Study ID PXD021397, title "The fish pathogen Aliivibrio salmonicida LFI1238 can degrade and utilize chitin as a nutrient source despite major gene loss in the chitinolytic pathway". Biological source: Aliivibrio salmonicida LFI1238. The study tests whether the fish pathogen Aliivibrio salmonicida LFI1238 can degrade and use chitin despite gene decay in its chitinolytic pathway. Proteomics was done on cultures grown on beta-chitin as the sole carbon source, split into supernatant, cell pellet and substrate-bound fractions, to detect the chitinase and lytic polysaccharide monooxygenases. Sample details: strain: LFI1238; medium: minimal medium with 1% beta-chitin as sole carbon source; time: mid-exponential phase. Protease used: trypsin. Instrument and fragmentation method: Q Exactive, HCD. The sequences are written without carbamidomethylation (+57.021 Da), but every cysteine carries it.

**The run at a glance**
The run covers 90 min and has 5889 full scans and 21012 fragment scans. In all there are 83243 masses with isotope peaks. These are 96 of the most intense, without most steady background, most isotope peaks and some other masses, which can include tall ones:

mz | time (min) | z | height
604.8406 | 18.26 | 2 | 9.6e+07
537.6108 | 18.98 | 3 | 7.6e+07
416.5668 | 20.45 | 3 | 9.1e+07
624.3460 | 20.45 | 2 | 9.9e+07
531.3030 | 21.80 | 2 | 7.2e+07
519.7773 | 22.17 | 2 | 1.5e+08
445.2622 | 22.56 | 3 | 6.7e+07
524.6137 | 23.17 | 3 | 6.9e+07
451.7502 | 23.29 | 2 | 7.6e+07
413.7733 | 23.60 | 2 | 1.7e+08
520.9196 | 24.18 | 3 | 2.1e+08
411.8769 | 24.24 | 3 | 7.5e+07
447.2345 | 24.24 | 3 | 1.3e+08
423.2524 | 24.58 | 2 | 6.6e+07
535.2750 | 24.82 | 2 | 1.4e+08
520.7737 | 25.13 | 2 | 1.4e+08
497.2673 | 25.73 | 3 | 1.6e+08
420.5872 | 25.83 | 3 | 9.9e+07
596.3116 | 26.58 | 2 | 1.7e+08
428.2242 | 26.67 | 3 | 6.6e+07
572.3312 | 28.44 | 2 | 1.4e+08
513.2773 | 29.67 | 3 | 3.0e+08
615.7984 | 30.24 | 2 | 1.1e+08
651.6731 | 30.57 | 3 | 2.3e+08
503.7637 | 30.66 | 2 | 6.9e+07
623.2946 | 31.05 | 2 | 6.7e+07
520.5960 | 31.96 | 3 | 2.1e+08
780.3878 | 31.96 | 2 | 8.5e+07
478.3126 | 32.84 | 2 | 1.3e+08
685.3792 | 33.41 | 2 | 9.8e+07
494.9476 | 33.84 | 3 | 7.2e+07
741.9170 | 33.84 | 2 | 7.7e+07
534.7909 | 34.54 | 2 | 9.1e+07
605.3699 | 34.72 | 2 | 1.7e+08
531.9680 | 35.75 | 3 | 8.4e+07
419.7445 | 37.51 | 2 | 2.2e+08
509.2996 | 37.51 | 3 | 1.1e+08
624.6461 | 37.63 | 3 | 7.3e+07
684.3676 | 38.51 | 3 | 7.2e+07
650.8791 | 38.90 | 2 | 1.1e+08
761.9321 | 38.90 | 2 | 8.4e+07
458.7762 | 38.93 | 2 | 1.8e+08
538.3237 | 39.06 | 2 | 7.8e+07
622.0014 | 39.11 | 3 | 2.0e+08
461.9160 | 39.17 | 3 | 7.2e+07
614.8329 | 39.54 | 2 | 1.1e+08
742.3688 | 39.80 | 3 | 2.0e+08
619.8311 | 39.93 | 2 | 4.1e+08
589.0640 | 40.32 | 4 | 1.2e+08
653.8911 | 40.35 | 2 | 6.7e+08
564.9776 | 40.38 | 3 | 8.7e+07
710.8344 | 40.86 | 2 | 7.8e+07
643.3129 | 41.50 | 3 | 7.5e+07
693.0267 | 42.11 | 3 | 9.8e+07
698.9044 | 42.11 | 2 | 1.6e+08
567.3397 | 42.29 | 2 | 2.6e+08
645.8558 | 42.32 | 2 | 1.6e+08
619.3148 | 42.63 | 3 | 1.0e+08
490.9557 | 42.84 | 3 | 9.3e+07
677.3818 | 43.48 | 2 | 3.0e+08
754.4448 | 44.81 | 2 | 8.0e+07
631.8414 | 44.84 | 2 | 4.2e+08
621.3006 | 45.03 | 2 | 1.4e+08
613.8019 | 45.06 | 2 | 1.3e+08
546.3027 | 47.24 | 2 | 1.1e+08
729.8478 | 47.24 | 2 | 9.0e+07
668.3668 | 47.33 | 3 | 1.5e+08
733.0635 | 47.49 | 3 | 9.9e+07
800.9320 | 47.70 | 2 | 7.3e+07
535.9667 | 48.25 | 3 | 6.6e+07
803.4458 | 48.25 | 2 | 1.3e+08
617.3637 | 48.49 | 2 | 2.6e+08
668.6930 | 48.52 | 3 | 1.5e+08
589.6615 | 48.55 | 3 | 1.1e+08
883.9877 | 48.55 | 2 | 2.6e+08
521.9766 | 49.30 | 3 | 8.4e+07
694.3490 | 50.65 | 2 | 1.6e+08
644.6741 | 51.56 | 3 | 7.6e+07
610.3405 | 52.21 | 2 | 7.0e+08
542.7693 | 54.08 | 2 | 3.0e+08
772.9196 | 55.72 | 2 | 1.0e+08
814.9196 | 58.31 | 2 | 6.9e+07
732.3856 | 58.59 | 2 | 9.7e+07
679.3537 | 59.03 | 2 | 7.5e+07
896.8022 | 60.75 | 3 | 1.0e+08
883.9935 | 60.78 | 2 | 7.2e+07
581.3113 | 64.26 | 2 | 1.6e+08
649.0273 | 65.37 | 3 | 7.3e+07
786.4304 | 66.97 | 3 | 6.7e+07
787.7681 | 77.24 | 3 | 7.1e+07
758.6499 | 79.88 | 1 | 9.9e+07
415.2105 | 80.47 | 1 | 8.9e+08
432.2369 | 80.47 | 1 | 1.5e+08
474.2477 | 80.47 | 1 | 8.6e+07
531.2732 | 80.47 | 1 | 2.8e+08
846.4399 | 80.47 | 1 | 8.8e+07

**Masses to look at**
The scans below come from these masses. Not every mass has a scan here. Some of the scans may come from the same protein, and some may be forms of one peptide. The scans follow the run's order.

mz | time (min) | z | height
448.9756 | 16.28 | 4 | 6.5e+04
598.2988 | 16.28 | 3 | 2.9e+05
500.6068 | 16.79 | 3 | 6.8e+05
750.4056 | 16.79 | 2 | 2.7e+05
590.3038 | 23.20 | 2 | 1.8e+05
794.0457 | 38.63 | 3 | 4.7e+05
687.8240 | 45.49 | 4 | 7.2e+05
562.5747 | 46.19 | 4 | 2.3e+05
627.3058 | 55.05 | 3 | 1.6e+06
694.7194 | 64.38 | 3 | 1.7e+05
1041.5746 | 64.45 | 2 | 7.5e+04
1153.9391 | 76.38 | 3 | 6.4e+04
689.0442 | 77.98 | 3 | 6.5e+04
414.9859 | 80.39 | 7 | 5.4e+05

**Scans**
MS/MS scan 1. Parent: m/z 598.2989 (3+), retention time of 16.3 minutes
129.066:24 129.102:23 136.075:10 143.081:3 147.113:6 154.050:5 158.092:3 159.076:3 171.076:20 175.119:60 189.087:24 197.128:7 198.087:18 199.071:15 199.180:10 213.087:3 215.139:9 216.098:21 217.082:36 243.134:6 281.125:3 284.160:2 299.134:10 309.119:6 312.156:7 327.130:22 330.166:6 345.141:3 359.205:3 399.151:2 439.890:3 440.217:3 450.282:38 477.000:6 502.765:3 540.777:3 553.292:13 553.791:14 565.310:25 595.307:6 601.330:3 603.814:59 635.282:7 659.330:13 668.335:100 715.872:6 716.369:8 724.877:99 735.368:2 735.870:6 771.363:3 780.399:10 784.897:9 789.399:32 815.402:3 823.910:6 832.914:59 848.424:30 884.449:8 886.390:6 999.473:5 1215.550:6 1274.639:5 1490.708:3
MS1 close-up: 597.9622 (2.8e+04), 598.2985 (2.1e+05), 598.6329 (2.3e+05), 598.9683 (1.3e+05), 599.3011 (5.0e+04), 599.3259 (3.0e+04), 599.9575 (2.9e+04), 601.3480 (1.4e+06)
Peak identities:
129.066: b_2
158.092: y_1-NH3
159.076: internal-AS
175.119: y_1
189.087: internal-SE-CO
198.087: b_3-H2O
199.071: internal-SE-H2O
215.139: internal-EL-CO
216.098: b_3
217.082: internal-SE
243.134: internal-EL
312.156: internal-SEL-H2O
327.130: b_4-H2O
330.166: internal-SEL
345.141: b_4
359.205: internal-TTR
399.151: internal-PADD
440.217: b_5-H2O
450.282: y_3
502.765: y_8++
553.292: y_9++
553.791: y_9++ isotope
565.310: y_4
595.307: y_10-NH3++
603.814: y_10++
659.330: y_11-H2O++
668.335: y_11++
715.872: y_12-H2O++
716.369: y_12-NH3++
724.877: y_12++
780.399: y_13-H2O++
789.399: y_13++
823.910: y_14-H2O++
832.914: y_14++
848.424: y_7
Proposed peptide: GASELETTRPADDFKR (near certain)
From: Periplasmic nitrate reductase, electron transfer subunit (napB, B6EJR8)

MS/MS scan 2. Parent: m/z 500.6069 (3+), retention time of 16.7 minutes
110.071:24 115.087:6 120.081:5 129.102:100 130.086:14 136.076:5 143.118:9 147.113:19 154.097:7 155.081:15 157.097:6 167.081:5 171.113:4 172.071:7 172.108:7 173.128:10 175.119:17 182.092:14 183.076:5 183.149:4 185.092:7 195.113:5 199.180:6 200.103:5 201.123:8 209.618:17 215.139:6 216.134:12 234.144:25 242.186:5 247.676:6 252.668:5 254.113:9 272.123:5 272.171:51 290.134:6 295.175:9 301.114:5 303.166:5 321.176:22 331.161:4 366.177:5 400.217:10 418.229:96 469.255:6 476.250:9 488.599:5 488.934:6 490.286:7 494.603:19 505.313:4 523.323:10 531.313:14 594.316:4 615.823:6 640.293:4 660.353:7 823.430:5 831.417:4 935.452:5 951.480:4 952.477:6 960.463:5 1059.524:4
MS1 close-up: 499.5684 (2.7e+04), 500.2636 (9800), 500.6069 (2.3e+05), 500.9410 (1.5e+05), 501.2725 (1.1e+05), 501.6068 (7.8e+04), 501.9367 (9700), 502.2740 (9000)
Peak identities:
129.102: y_1-H2O
130.086: y_1-NH3
147.113: y_1
157.097: internal-PS-CO
167.081: internal-PS-H2O
172.071: internal-GN
172.108: a_2
182.092: b_2-H2O
183.076: b_2-NH3
185.092: internal-PS
200.103: b_2
209.618: y_4++
216.134: y_2-H2O
234.144: y_2
242.186: internal-IK
254.113: internal-PSS-H2O
272.123: internal-PSS
295.175: b_3-H2O
301.114: internal-EGN
303.166: y_3-H2O
321.176: y_3
400.217: y_4-H2O
418.229: y_4
476.250: b_9-H2O++
494.603: parent-H2O+++
523.323: b_5-NH3
531.313: y_5
594.316: y_11++
660.353: y_6
823.430: b_8-NH3
831.417: y_8
951.480: b_9-H2O
952.477: b_9-NH3
960.463: y_9
1059.524: y_10
Proposed peptide: QAIKVEGNELPSSK (near certain)
From: Histidine biosynthesis bifunctional protein HisB (hisB, B6EJ90)

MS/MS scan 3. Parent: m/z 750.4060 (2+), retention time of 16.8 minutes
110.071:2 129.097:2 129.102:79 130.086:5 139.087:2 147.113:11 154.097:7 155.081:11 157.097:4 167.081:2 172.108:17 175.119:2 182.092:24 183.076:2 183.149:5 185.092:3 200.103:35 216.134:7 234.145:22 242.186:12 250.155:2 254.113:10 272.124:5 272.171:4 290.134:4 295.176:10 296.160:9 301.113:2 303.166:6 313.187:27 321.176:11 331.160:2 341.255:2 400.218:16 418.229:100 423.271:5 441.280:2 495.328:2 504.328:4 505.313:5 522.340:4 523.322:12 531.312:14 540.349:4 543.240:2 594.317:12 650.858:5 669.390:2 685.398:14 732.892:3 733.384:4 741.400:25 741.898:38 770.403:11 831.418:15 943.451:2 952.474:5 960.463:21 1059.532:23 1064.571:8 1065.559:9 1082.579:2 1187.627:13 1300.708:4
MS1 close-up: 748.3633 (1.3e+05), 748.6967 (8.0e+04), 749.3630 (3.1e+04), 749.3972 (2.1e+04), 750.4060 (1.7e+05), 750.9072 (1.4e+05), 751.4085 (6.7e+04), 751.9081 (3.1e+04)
The same neutral mass as scan 2, in a different charge state and at about the same time. The peaks in common include scan 2's y_2, y_3, y_4, y_5, y_8, y_9, y_10 and y_11++.
Peak identities:
129.102: y_1-H2O
130.086: y_1-NH3
147.113: y_1
157.097: internal-PS-CO
167.081: internal-PS-H2O
172.108: a_2
182.092: b_2-H2O
183.076: b_2-NH3
185.092: internal-PS
200.103: b_2
216.134: y_2-H2O
234.145: y_2
242.186: internal-IK
254.113: internal-PSS-H2O
272.124: internal-PSS
295.176: b_3-H2O
296.160: b_3-NH3
301.113: internal-EGN
303.166: y_3-H2O
313.187: b_3
321.176: y_3
341.255: internal-IKV
400.218: y_4-H2O
418.229: y_4
423.271: b_4-H2O
441.280: b_4
522.340: b_5-H2O
523.322: b_5-NH3
531.312: y_5
540.349: b_5
594.317: y_11++
650.858: y_12++
669.390: b_6
741.400: parent-H2O++
741.898: parent-NH3++
831.418: y_8
952.474: b_9-NH3
960.463: y_9
1059.532: y_10
1064.571: b_10-H2O
1065.559: b_10-NH3
1082.579: b_10
1187.627: y_11
1300.708: y_12
Proposed peptide: QAIKVEGNELPSSK (near certain)
From: Histidine biosynthesis bifunctional protein HisB (hisB, B6EJ90)

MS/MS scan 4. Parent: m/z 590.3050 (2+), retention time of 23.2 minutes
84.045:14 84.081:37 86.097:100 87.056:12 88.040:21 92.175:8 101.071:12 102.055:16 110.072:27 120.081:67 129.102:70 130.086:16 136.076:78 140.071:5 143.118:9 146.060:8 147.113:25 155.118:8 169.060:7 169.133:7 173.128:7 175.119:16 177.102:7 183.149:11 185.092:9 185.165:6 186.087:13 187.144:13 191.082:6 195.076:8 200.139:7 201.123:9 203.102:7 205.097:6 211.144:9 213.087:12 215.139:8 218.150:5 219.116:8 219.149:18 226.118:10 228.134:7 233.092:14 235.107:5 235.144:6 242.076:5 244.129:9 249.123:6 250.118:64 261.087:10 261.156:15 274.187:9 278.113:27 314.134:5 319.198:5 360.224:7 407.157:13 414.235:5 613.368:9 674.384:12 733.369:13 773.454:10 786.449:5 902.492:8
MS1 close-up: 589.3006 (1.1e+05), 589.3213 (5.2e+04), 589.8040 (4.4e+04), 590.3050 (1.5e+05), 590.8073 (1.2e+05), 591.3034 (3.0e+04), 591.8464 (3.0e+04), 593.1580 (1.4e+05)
Peak identities:
84.045: E-H2O immonium
84.081: K-NH3 immonium
86.097: L/I immonium
87.056: a_1
102.055: E immonium
129.102: y_1-H2O
130.086: y_1-NH3
136.076: Y immonium
147.113: y_1
244.129: y_2-NH3
250.118: a_2
261.087: b_2-NH3
261.156: y_2
278.113: b_2
360.224: y_3
407.157: b_3
414.235: internal-VSLN
674.384: y_6
773.454: y_7
902.492: y_8
Proposed peptide: NYEVSLNVNK (near certain)
From: Periplasmic nitrate reductase, electron transfer subunit (napB, B6EJR8)

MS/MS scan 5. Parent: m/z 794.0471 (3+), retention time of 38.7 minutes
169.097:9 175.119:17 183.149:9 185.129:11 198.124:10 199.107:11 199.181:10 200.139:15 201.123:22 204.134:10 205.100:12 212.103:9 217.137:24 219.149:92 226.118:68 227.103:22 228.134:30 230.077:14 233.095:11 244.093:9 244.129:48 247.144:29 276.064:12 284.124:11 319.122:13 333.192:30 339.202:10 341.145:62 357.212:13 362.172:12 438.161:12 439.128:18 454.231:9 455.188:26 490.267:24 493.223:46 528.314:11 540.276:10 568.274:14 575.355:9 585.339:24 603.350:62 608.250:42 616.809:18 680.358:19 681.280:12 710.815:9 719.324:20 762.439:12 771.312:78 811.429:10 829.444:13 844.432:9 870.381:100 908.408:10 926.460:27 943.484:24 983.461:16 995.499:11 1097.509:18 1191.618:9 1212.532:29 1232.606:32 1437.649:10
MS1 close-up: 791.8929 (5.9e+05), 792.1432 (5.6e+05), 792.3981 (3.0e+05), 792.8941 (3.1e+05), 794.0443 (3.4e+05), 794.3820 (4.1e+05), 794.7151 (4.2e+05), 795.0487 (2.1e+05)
Peak identities:
198.124: internal-PQ-CO
199.107: internal-PE-CO
200.139: internal-NI-CO
212.103: internal-NP
219.149: a_2
226.118: internal-PQ
227.103: internal-PE
228.134: internal-NI
230.077: internal-DN
244.093: internal-EN
244.129: internal-DK
247.144: b_2
276.064: internal-DC
333.192: y_2
341.145: internal-PEN
357.212: internal-DKL
362.172: b_3
439.128: internal-YDC
454.231: internal-LPEN
455.188: internal-NPQD
490.267: b_4
493.223: y_3
568.274: internal-PQDNI
575.355: a_5
585.339: b_5-H2O
603.350: b_5
608.250: y_4
681.280: internal-PENPQD
710.815: y_11-NH3++
719.324: y_11++
771.312: y_5
811.429: b_7-H2O
829.444: b_7
870.381: y_6
926.460: b_8-NH3
943.484: b_8
983.461: y_7
1097.509: y_8
1212.532: y_9
1437.649: y_11
Proposed peptide: FVDKLPENPQDNIVYDCWK (near certain)
From: Homoserine kinase (thrB, B6EKY7)

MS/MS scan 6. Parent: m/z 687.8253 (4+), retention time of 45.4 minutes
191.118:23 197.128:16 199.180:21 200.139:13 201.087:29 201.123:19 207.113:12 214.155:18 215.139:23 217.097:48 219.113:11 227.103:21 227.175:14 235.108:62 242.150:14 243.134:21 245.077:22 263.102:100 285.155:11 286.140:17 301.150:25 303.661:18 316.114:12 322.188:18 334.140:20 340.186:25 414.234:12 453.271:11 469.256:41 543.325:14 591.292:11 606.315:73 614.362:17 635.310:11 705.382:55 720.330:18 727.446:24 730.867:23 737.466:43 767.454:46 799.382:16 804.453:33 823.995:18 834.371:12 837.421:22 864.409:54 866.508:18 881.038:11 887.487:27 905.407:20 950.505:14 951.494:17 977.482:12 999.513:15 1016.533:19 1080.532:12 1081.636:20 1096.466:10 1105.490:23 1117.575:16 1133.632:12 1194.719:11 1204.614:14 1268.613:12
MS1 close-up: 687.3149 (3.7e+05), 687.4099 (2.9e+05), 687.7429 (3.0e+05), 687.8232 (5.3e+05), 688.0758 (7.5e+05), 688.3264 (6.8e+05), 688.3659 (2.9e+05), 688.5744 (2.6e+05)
Peak identities:
235.108: a_2
263.102: b_2
285.155: internal-QVG
286.140: internal-GDL
303.661: y_4++
316.114: internal-DAE
322.188: y_2
334.140: b_3
469.256: y_3
591.292: y_9++
606.315: y_4
705.382: y_5
804.453: y_6
887.487: y_7-CH4SO
951.494: y_7
1016.533: y_8-CH4SO
1080.532: y_8
1096.466: b_9
1117.575: y_9-CH4SO
1204.614: y_10-CH4SO
1268.613: y_10
Proposed peptide: FDAEFSRDQVGDLSTEM[+15.9949]VVHFFR (near certain)
From: Histidine biosynthesis bifunctional protein HisB (hisB, B6EJ90)

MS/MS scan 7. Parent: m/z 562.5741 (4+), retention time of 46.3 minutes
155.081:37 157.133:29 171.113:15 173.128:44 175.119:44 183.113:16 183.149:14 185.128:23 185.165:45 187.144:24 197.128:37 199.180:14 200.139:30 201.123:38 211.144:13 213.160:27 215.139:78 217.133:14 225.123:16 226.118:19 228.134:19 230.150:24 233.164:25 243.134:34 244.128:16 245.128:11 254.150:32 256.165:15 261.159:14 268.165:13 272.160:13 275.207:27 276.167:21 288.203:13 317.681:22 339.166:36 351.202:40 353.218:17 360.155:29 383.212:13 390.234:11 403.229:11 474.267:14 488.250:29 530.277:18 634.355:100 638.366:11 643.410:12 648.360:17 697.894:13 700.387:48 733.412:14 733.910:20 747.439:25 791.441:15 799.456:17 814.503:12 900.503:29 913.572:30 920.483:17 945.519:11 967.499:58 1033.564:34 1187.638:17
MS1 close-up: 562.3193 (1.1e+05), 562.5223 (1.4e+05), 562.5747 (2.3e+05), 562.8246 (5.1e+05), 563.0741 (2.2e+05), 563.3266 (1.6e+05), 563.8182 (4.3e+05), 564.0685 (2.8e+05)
Peak identities:
215.139: a_2
225.123: b_2-H2O
243.134: b_2
254.150: internal-GIT-H2O
268.165: internal-LPG
272.160: internal-GIT
275.207: y_2
317.681: y_5++
360.155: internal-PFD
390.234: y_3
403.229: b_7++
488.250: internal-PFDK
634.355: y_5
747.439: y_6
920.483: b_8
1033.564: b_9
1187.638: b_11
Proposed peptide: IEAQLIHDLPGITVIPFDKK (very likely)
From: Lipopolysaccharide core biosynthesis glycosyl transferase protein (VSAL_I0240, B6EPF6)

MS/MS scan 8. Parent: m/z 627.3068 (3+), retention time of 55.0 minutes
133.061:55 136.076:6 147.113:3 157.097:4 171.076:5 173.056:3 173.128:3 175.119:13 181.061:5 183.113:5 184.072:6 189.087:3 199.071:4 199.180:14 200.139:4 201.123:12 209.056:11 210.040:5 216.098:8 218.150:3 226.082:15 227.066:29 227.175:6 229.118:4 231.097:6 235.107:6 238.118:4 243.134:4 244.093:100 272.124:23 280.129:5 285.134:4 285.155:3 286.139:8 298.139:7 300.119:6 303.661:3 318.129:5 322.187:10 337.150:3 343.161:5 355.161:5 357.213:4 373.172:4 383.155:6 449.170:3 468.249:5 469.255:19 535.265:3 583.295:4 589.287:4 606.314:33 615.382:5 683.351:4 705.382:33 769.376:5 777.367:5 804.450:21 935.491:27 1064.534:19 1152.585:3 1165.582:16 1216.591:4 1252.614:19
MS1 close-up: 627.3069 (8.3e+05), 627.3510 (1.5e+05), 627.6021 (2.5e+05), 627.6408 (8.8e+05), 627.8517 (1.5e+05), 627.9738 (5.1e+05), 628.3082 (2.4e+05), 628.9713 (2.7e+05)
Against scan 6, this peptide measures about 868.37 Da lighter. The peaks in common include that scan's y_2, y_3, y_4, y_4++, y_5 and y_6.
Peak identities:
157.097: internal-VG
171.076: internal-ST-H2O
173.056: internal-GD
173.128: internal-LS-CO
175.119: y_1
183.113: internal-LS-H2O
189.087: internal-ST
201.123: internal-LS
216.098: a_2
226.082: b_2-H2O
227.066: b_2-NH3
229.118: internal-DL
231.097: internal-TE
244.093: b_2
272.124: internal-VGD
285.134: internal-HF
285.155: internal-QVG
286.139: internal-GDL
300.119: internal-STE-H2O
303.661: y_4++
318.129: internal-STE
322.187: y_2
343.161: b_3
373.172: internal-GDLS
383.155: b_4-NH3
449.170: internal-STEM
468.249: y_7++
469.255: y_3
583.295: y_9++
589.287: y_4-NH3
606.314: y_4
683.351: y_11++
705.382: y_5
769.376: y_13++
804.450: y_6
935.491: y_7
1064.534: y_8
1165.582: y_9
1252.614: y_10
Proposed peptide: DQVGDLSTEMVVHFFR (near certain)
From: Histidine biosynthesis bifunctional protein HisB (hisB, B6EJ90)

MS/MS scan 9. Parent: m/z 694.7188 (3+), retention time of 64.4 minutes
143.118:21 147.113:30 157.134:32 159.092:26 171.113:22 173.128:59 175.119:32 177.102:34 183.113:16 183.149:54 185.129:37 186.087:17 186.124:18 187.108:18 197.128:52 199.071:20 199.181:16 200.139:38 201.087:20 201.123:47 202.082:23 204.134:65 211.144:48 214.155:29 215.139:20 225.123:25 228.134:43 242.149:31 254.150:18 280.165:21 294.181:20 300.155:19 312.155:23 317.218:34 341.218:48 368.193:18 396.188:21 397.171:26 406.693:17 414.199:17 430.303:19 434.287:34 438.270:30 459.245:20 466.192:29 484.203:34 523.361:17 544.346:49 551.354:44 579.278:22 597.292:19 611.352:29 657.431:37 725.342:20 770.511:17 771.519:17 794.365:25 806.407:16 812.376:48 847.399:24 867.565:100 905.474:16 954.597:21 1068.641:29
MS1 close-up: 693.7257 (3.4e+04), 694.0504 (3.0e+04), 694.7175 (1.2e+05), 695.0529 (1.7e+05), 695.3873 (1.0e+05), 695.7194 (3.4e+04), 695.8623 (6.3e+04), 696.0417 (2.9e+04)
Peak identities:
147.113: y_1
186.124: y_2-H2O
187.108: y_2-NH3
204.134: y_2
214.155: a_2
225.123: b_2-NH3
242.149: b_2
317.218: y_3
341.218: internal-LIN
396.188: b_4-H2O
397.171: b_4-NH3
414.199: b_4
430.303: y_4
434.287: y_8++
438.270: internal-PLIN
484.203: b_5-NH3
544.346: y_5
551.354: internal-PLINL
597.292: b_6-NH3
657.431: y_6
725.342: b_7-H2O
770.511: y_7
812.376: b_8-H2O
867.565: y_8
954.597: y_9
1068.641: y_10
Proposed peptide: QLGDSIESLANSPLINLIGK (near certain)
From: Lipopolysaccharide core biosynthesis glycosyl transferase protein (VSAL_I0240, B6EPF6)

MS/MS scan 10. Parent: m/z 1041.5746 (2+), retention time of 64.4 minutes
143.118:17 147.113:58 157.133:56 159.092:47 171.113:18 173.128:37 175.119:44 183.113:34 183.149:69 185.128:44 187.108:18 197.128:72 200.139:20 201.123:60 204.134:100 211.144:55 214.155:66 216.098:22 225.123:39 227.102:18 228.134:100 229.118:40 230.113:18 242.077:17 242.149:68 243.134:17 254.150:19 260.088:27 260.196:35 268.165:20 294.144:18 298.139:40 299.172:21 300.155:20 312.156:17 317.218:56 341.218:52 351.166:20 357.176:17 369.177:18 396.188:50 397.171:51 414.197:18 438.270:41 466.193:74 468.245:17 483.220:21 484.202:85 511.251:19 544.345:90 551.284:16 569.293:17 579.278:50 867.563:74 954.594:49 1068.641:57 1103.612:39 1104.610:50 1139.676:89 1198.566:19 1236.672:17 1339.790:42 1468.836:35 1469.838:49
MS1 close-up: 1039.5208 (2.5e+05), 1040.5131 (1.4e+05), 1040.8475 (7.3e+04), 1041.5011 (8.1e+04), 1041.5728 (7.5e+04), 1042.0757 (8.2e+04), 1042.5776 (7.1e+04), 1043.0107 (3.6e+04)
Same neutral mass as scan 9, at another charge and at about the same time. Recurring here: scan 9's b_4, y_1, y_2, y_3, y_5, y_8, y_9 and y_10.
Peak identities:
143.118: internal-LG-CO
147.113: y_1
157.133: internal-LA-CO
171.113: internal-LG
173.128: internal-SI-CO
183.113: internal-SI-H2O
183.149: internal-PL-CO
185.128: internal-LA
187.108: y_2-NH3
200.139: internal-IN-CO
201.123: internal-SI
204.134: y_2
211.144: internal-PL
214.155: a_2
225.123: b_2-NH3
228.134: internal-IN
242.077: internal-GDS-H2O
242.149: b_2
243.134: internal-IE
260.088: internal-GDS
299.172: b_3
317.218: y_3
341.218: internal-LIN
396.188: b_4-H2O
397.171: b_4-NH3
414.197: b_4
438.270: internal-PLIN
483.220: b_5-H2O
484.202: b_5-NH3
544.345: y_5
867.563: y_8
954.594: y_9
1068.641: y_10
1139.676: y_11
1198.566: b_12-NH3
1339.790: y_13
1468.836: y_14
1469.838: y_14 isotope
Proposed peptide: QLGDSIESLANSPLINLIGK (near certain)
From: Lipopolysaccharide core biosynthesis glycosyl transferase protein (VSAL_I0240, B6EPF6)

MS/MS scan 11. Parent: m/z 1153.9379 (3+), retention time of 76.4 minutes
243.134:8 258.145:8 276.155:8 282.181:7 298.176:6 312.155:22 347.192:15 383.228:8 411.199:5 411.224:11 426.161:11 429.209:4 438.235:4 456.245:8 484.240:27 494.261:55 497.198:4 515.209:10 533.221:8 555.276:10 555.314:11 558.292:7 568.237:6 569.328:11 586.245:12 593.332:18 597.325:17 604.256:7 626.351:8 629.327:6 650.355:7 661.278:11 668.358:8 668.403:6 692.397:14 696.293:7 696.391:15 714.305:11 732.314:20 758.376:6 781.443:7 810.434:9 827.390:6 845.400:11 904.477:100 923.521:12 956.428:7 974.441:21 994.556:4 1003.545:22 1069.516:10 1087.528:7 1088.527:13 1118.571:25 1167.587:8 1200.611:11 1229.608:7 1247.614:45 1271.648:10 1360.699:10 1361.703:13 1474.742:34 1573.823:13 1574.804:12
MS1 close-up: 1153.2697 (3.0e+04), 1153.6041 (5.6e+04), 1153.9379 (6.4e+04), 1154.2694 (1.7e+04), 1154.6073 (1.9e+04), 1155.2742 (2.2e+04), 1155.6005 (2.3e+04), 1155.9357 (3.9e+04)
Peak identities: -
Proposed peptide: no reliable match

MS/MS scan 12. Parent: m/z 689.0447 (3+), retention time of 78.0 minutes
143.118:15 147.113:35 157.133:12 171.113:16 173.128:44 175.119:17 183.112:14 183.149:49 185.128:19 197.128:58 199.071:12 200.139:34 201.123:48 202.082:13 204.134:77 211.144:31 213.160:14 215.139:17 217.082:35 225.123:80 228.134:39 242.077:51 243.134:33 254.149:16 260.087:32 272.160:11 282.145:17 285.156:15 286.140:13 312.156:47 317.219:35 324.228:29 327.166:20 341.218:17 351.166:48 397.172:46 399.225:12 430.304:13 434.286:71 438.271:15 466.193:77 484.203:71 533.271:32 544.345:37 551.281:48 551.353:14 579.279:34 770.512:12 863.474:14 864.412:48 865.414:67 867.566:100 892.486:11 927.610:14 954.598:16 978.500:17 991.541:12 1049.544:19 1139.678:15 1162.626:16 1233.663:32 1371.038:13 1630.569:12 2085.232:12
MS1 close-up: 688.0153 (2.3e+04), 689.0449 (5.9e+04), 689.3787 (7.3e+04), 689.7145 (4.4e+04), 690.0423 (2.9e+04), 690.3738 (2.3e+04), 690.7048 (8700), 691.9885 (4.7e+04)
Relative to scan 9, this peptide measures about 17.02 Da lighter. Shared peaks include scan 9's y_2, y_3, y_4, y_5, y_7, y_8, y_8++ and y_9. Moved by the same mass: scan 9's b_2 to 225.123, b_4 to 397.172.
Peak identities:
143.118: internal-LG-CO
147.113: y_1
157.133: internal-LA-CO
171.113: internal-LG
173.128: internal-SI-CO
183.112: internal-SI-H2O
183.149: internal-PL-CO
185.128: internal-LA
197.128: a_2
199.071: internal-ES-H2O
200.139: internal-IN-CO
201.123: internal-SI
202.082: internal-NS
204.134: y_2
211.144: internal-PL
215.139: internal-IE-CO
217.082: internal-ES
225.123: b_2
228.134: internal-IN
242.077: internal-GDS-H2O
243.134: internal-IE
254.149: a_3
260.087: internal-GDS
272.160: internal-SLA
282.145: b_3
286.140: internal-LGD
317.219: y_3
324.228: internal-PLI
341.218: internal-LIN
397.172: b_4
430.304: y_4
434.286: y_8++
438.271: internal-PLIN
466.193: b_5-H2O
484.203: b_5
544.345: y_5
551.353: internal-PLINL
579.279: b_6-H2O
770.512: y_7
867.566: y_8
892.486: y_17++
954.598: y_9
1139.678: y_11
Proposed peptide: [-17.0265]-QLGDSIESLANSPLINLIGK (near certain)
From: Lipopolysaccharide core biosynthesis glycosyl transferase protein (VSAL_I0240, B6EPF6)

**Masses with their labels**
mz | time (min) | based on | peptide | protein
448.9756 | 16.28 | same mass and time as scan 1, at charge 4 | GASELETTRPADDFKR | napB
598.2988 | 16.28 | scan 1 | GASELETTRPADDFKR | napB
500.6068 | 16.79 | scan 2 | QAIKVEGNELPSSK | hisB
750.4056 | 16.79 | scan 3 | QAIKVEGNELPSSK | hisB
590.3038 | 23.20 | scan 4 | NYEVSLNVNK | napB
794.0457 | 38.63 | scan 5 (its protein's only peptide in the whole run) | FVDKLPENPQDNIVYDCWK | thrB (rests on one peptide)
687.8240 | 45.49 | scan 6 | FDAEFSRDQVGDLSTEM[+15.9949]VVHFFR | hisB
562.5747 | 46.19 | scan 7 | IEAQLIHDLPGITVIPFDKK | Lipopolysaccharide core biosynthesis glycosyl transferase protein (B6EPF6)
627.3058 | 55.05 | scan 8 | DQVGDLSTEMVVHFFR | hisB
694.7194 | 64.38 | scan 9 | QLGDSIESLANSPLINLIGK | Lipopolysaccharide core biosynthesis glycosyl transferase protein (B6EPF6)
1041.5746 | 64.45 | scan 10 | QLGDSIESLANSPLINLIGK | Lipopolysaccharide core biosynthesis glycosyl transferase protein (B6EPF6)
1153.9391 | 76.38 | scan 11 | unlabelled | -
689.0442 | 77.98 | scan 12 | [-17.0265]-QLGDSIESLANSPLINLIGK | Lipopolysaccharide core biosynthesis glycosyl transferase protein (B6EPF6)
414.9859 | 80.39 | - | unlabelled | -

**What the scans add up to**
- Scans 1 and 4: 2 peptides of Periplasmic nitrate reductase, electron transfer subunit (napB, B6EJR8). These scans cover residues 43-58 and 82-91 of its 157 residues.
- Scans 2, 3, 6 and 8: 3 peptides of Histidine biosynthesis bifunctional protein HisB (hisB, B6EJ90). These scans cover residues 283-305 and 341-354 of its 357 residues.
- Scans 7, 9, 10 and 12: 2 peptides of Lipopolysaccharide core biosynthesis glycosyl transferase protein (VSAL_I0240, B6EPF6). These scans cover residues 65-84 and 241-260 of its 373 residues.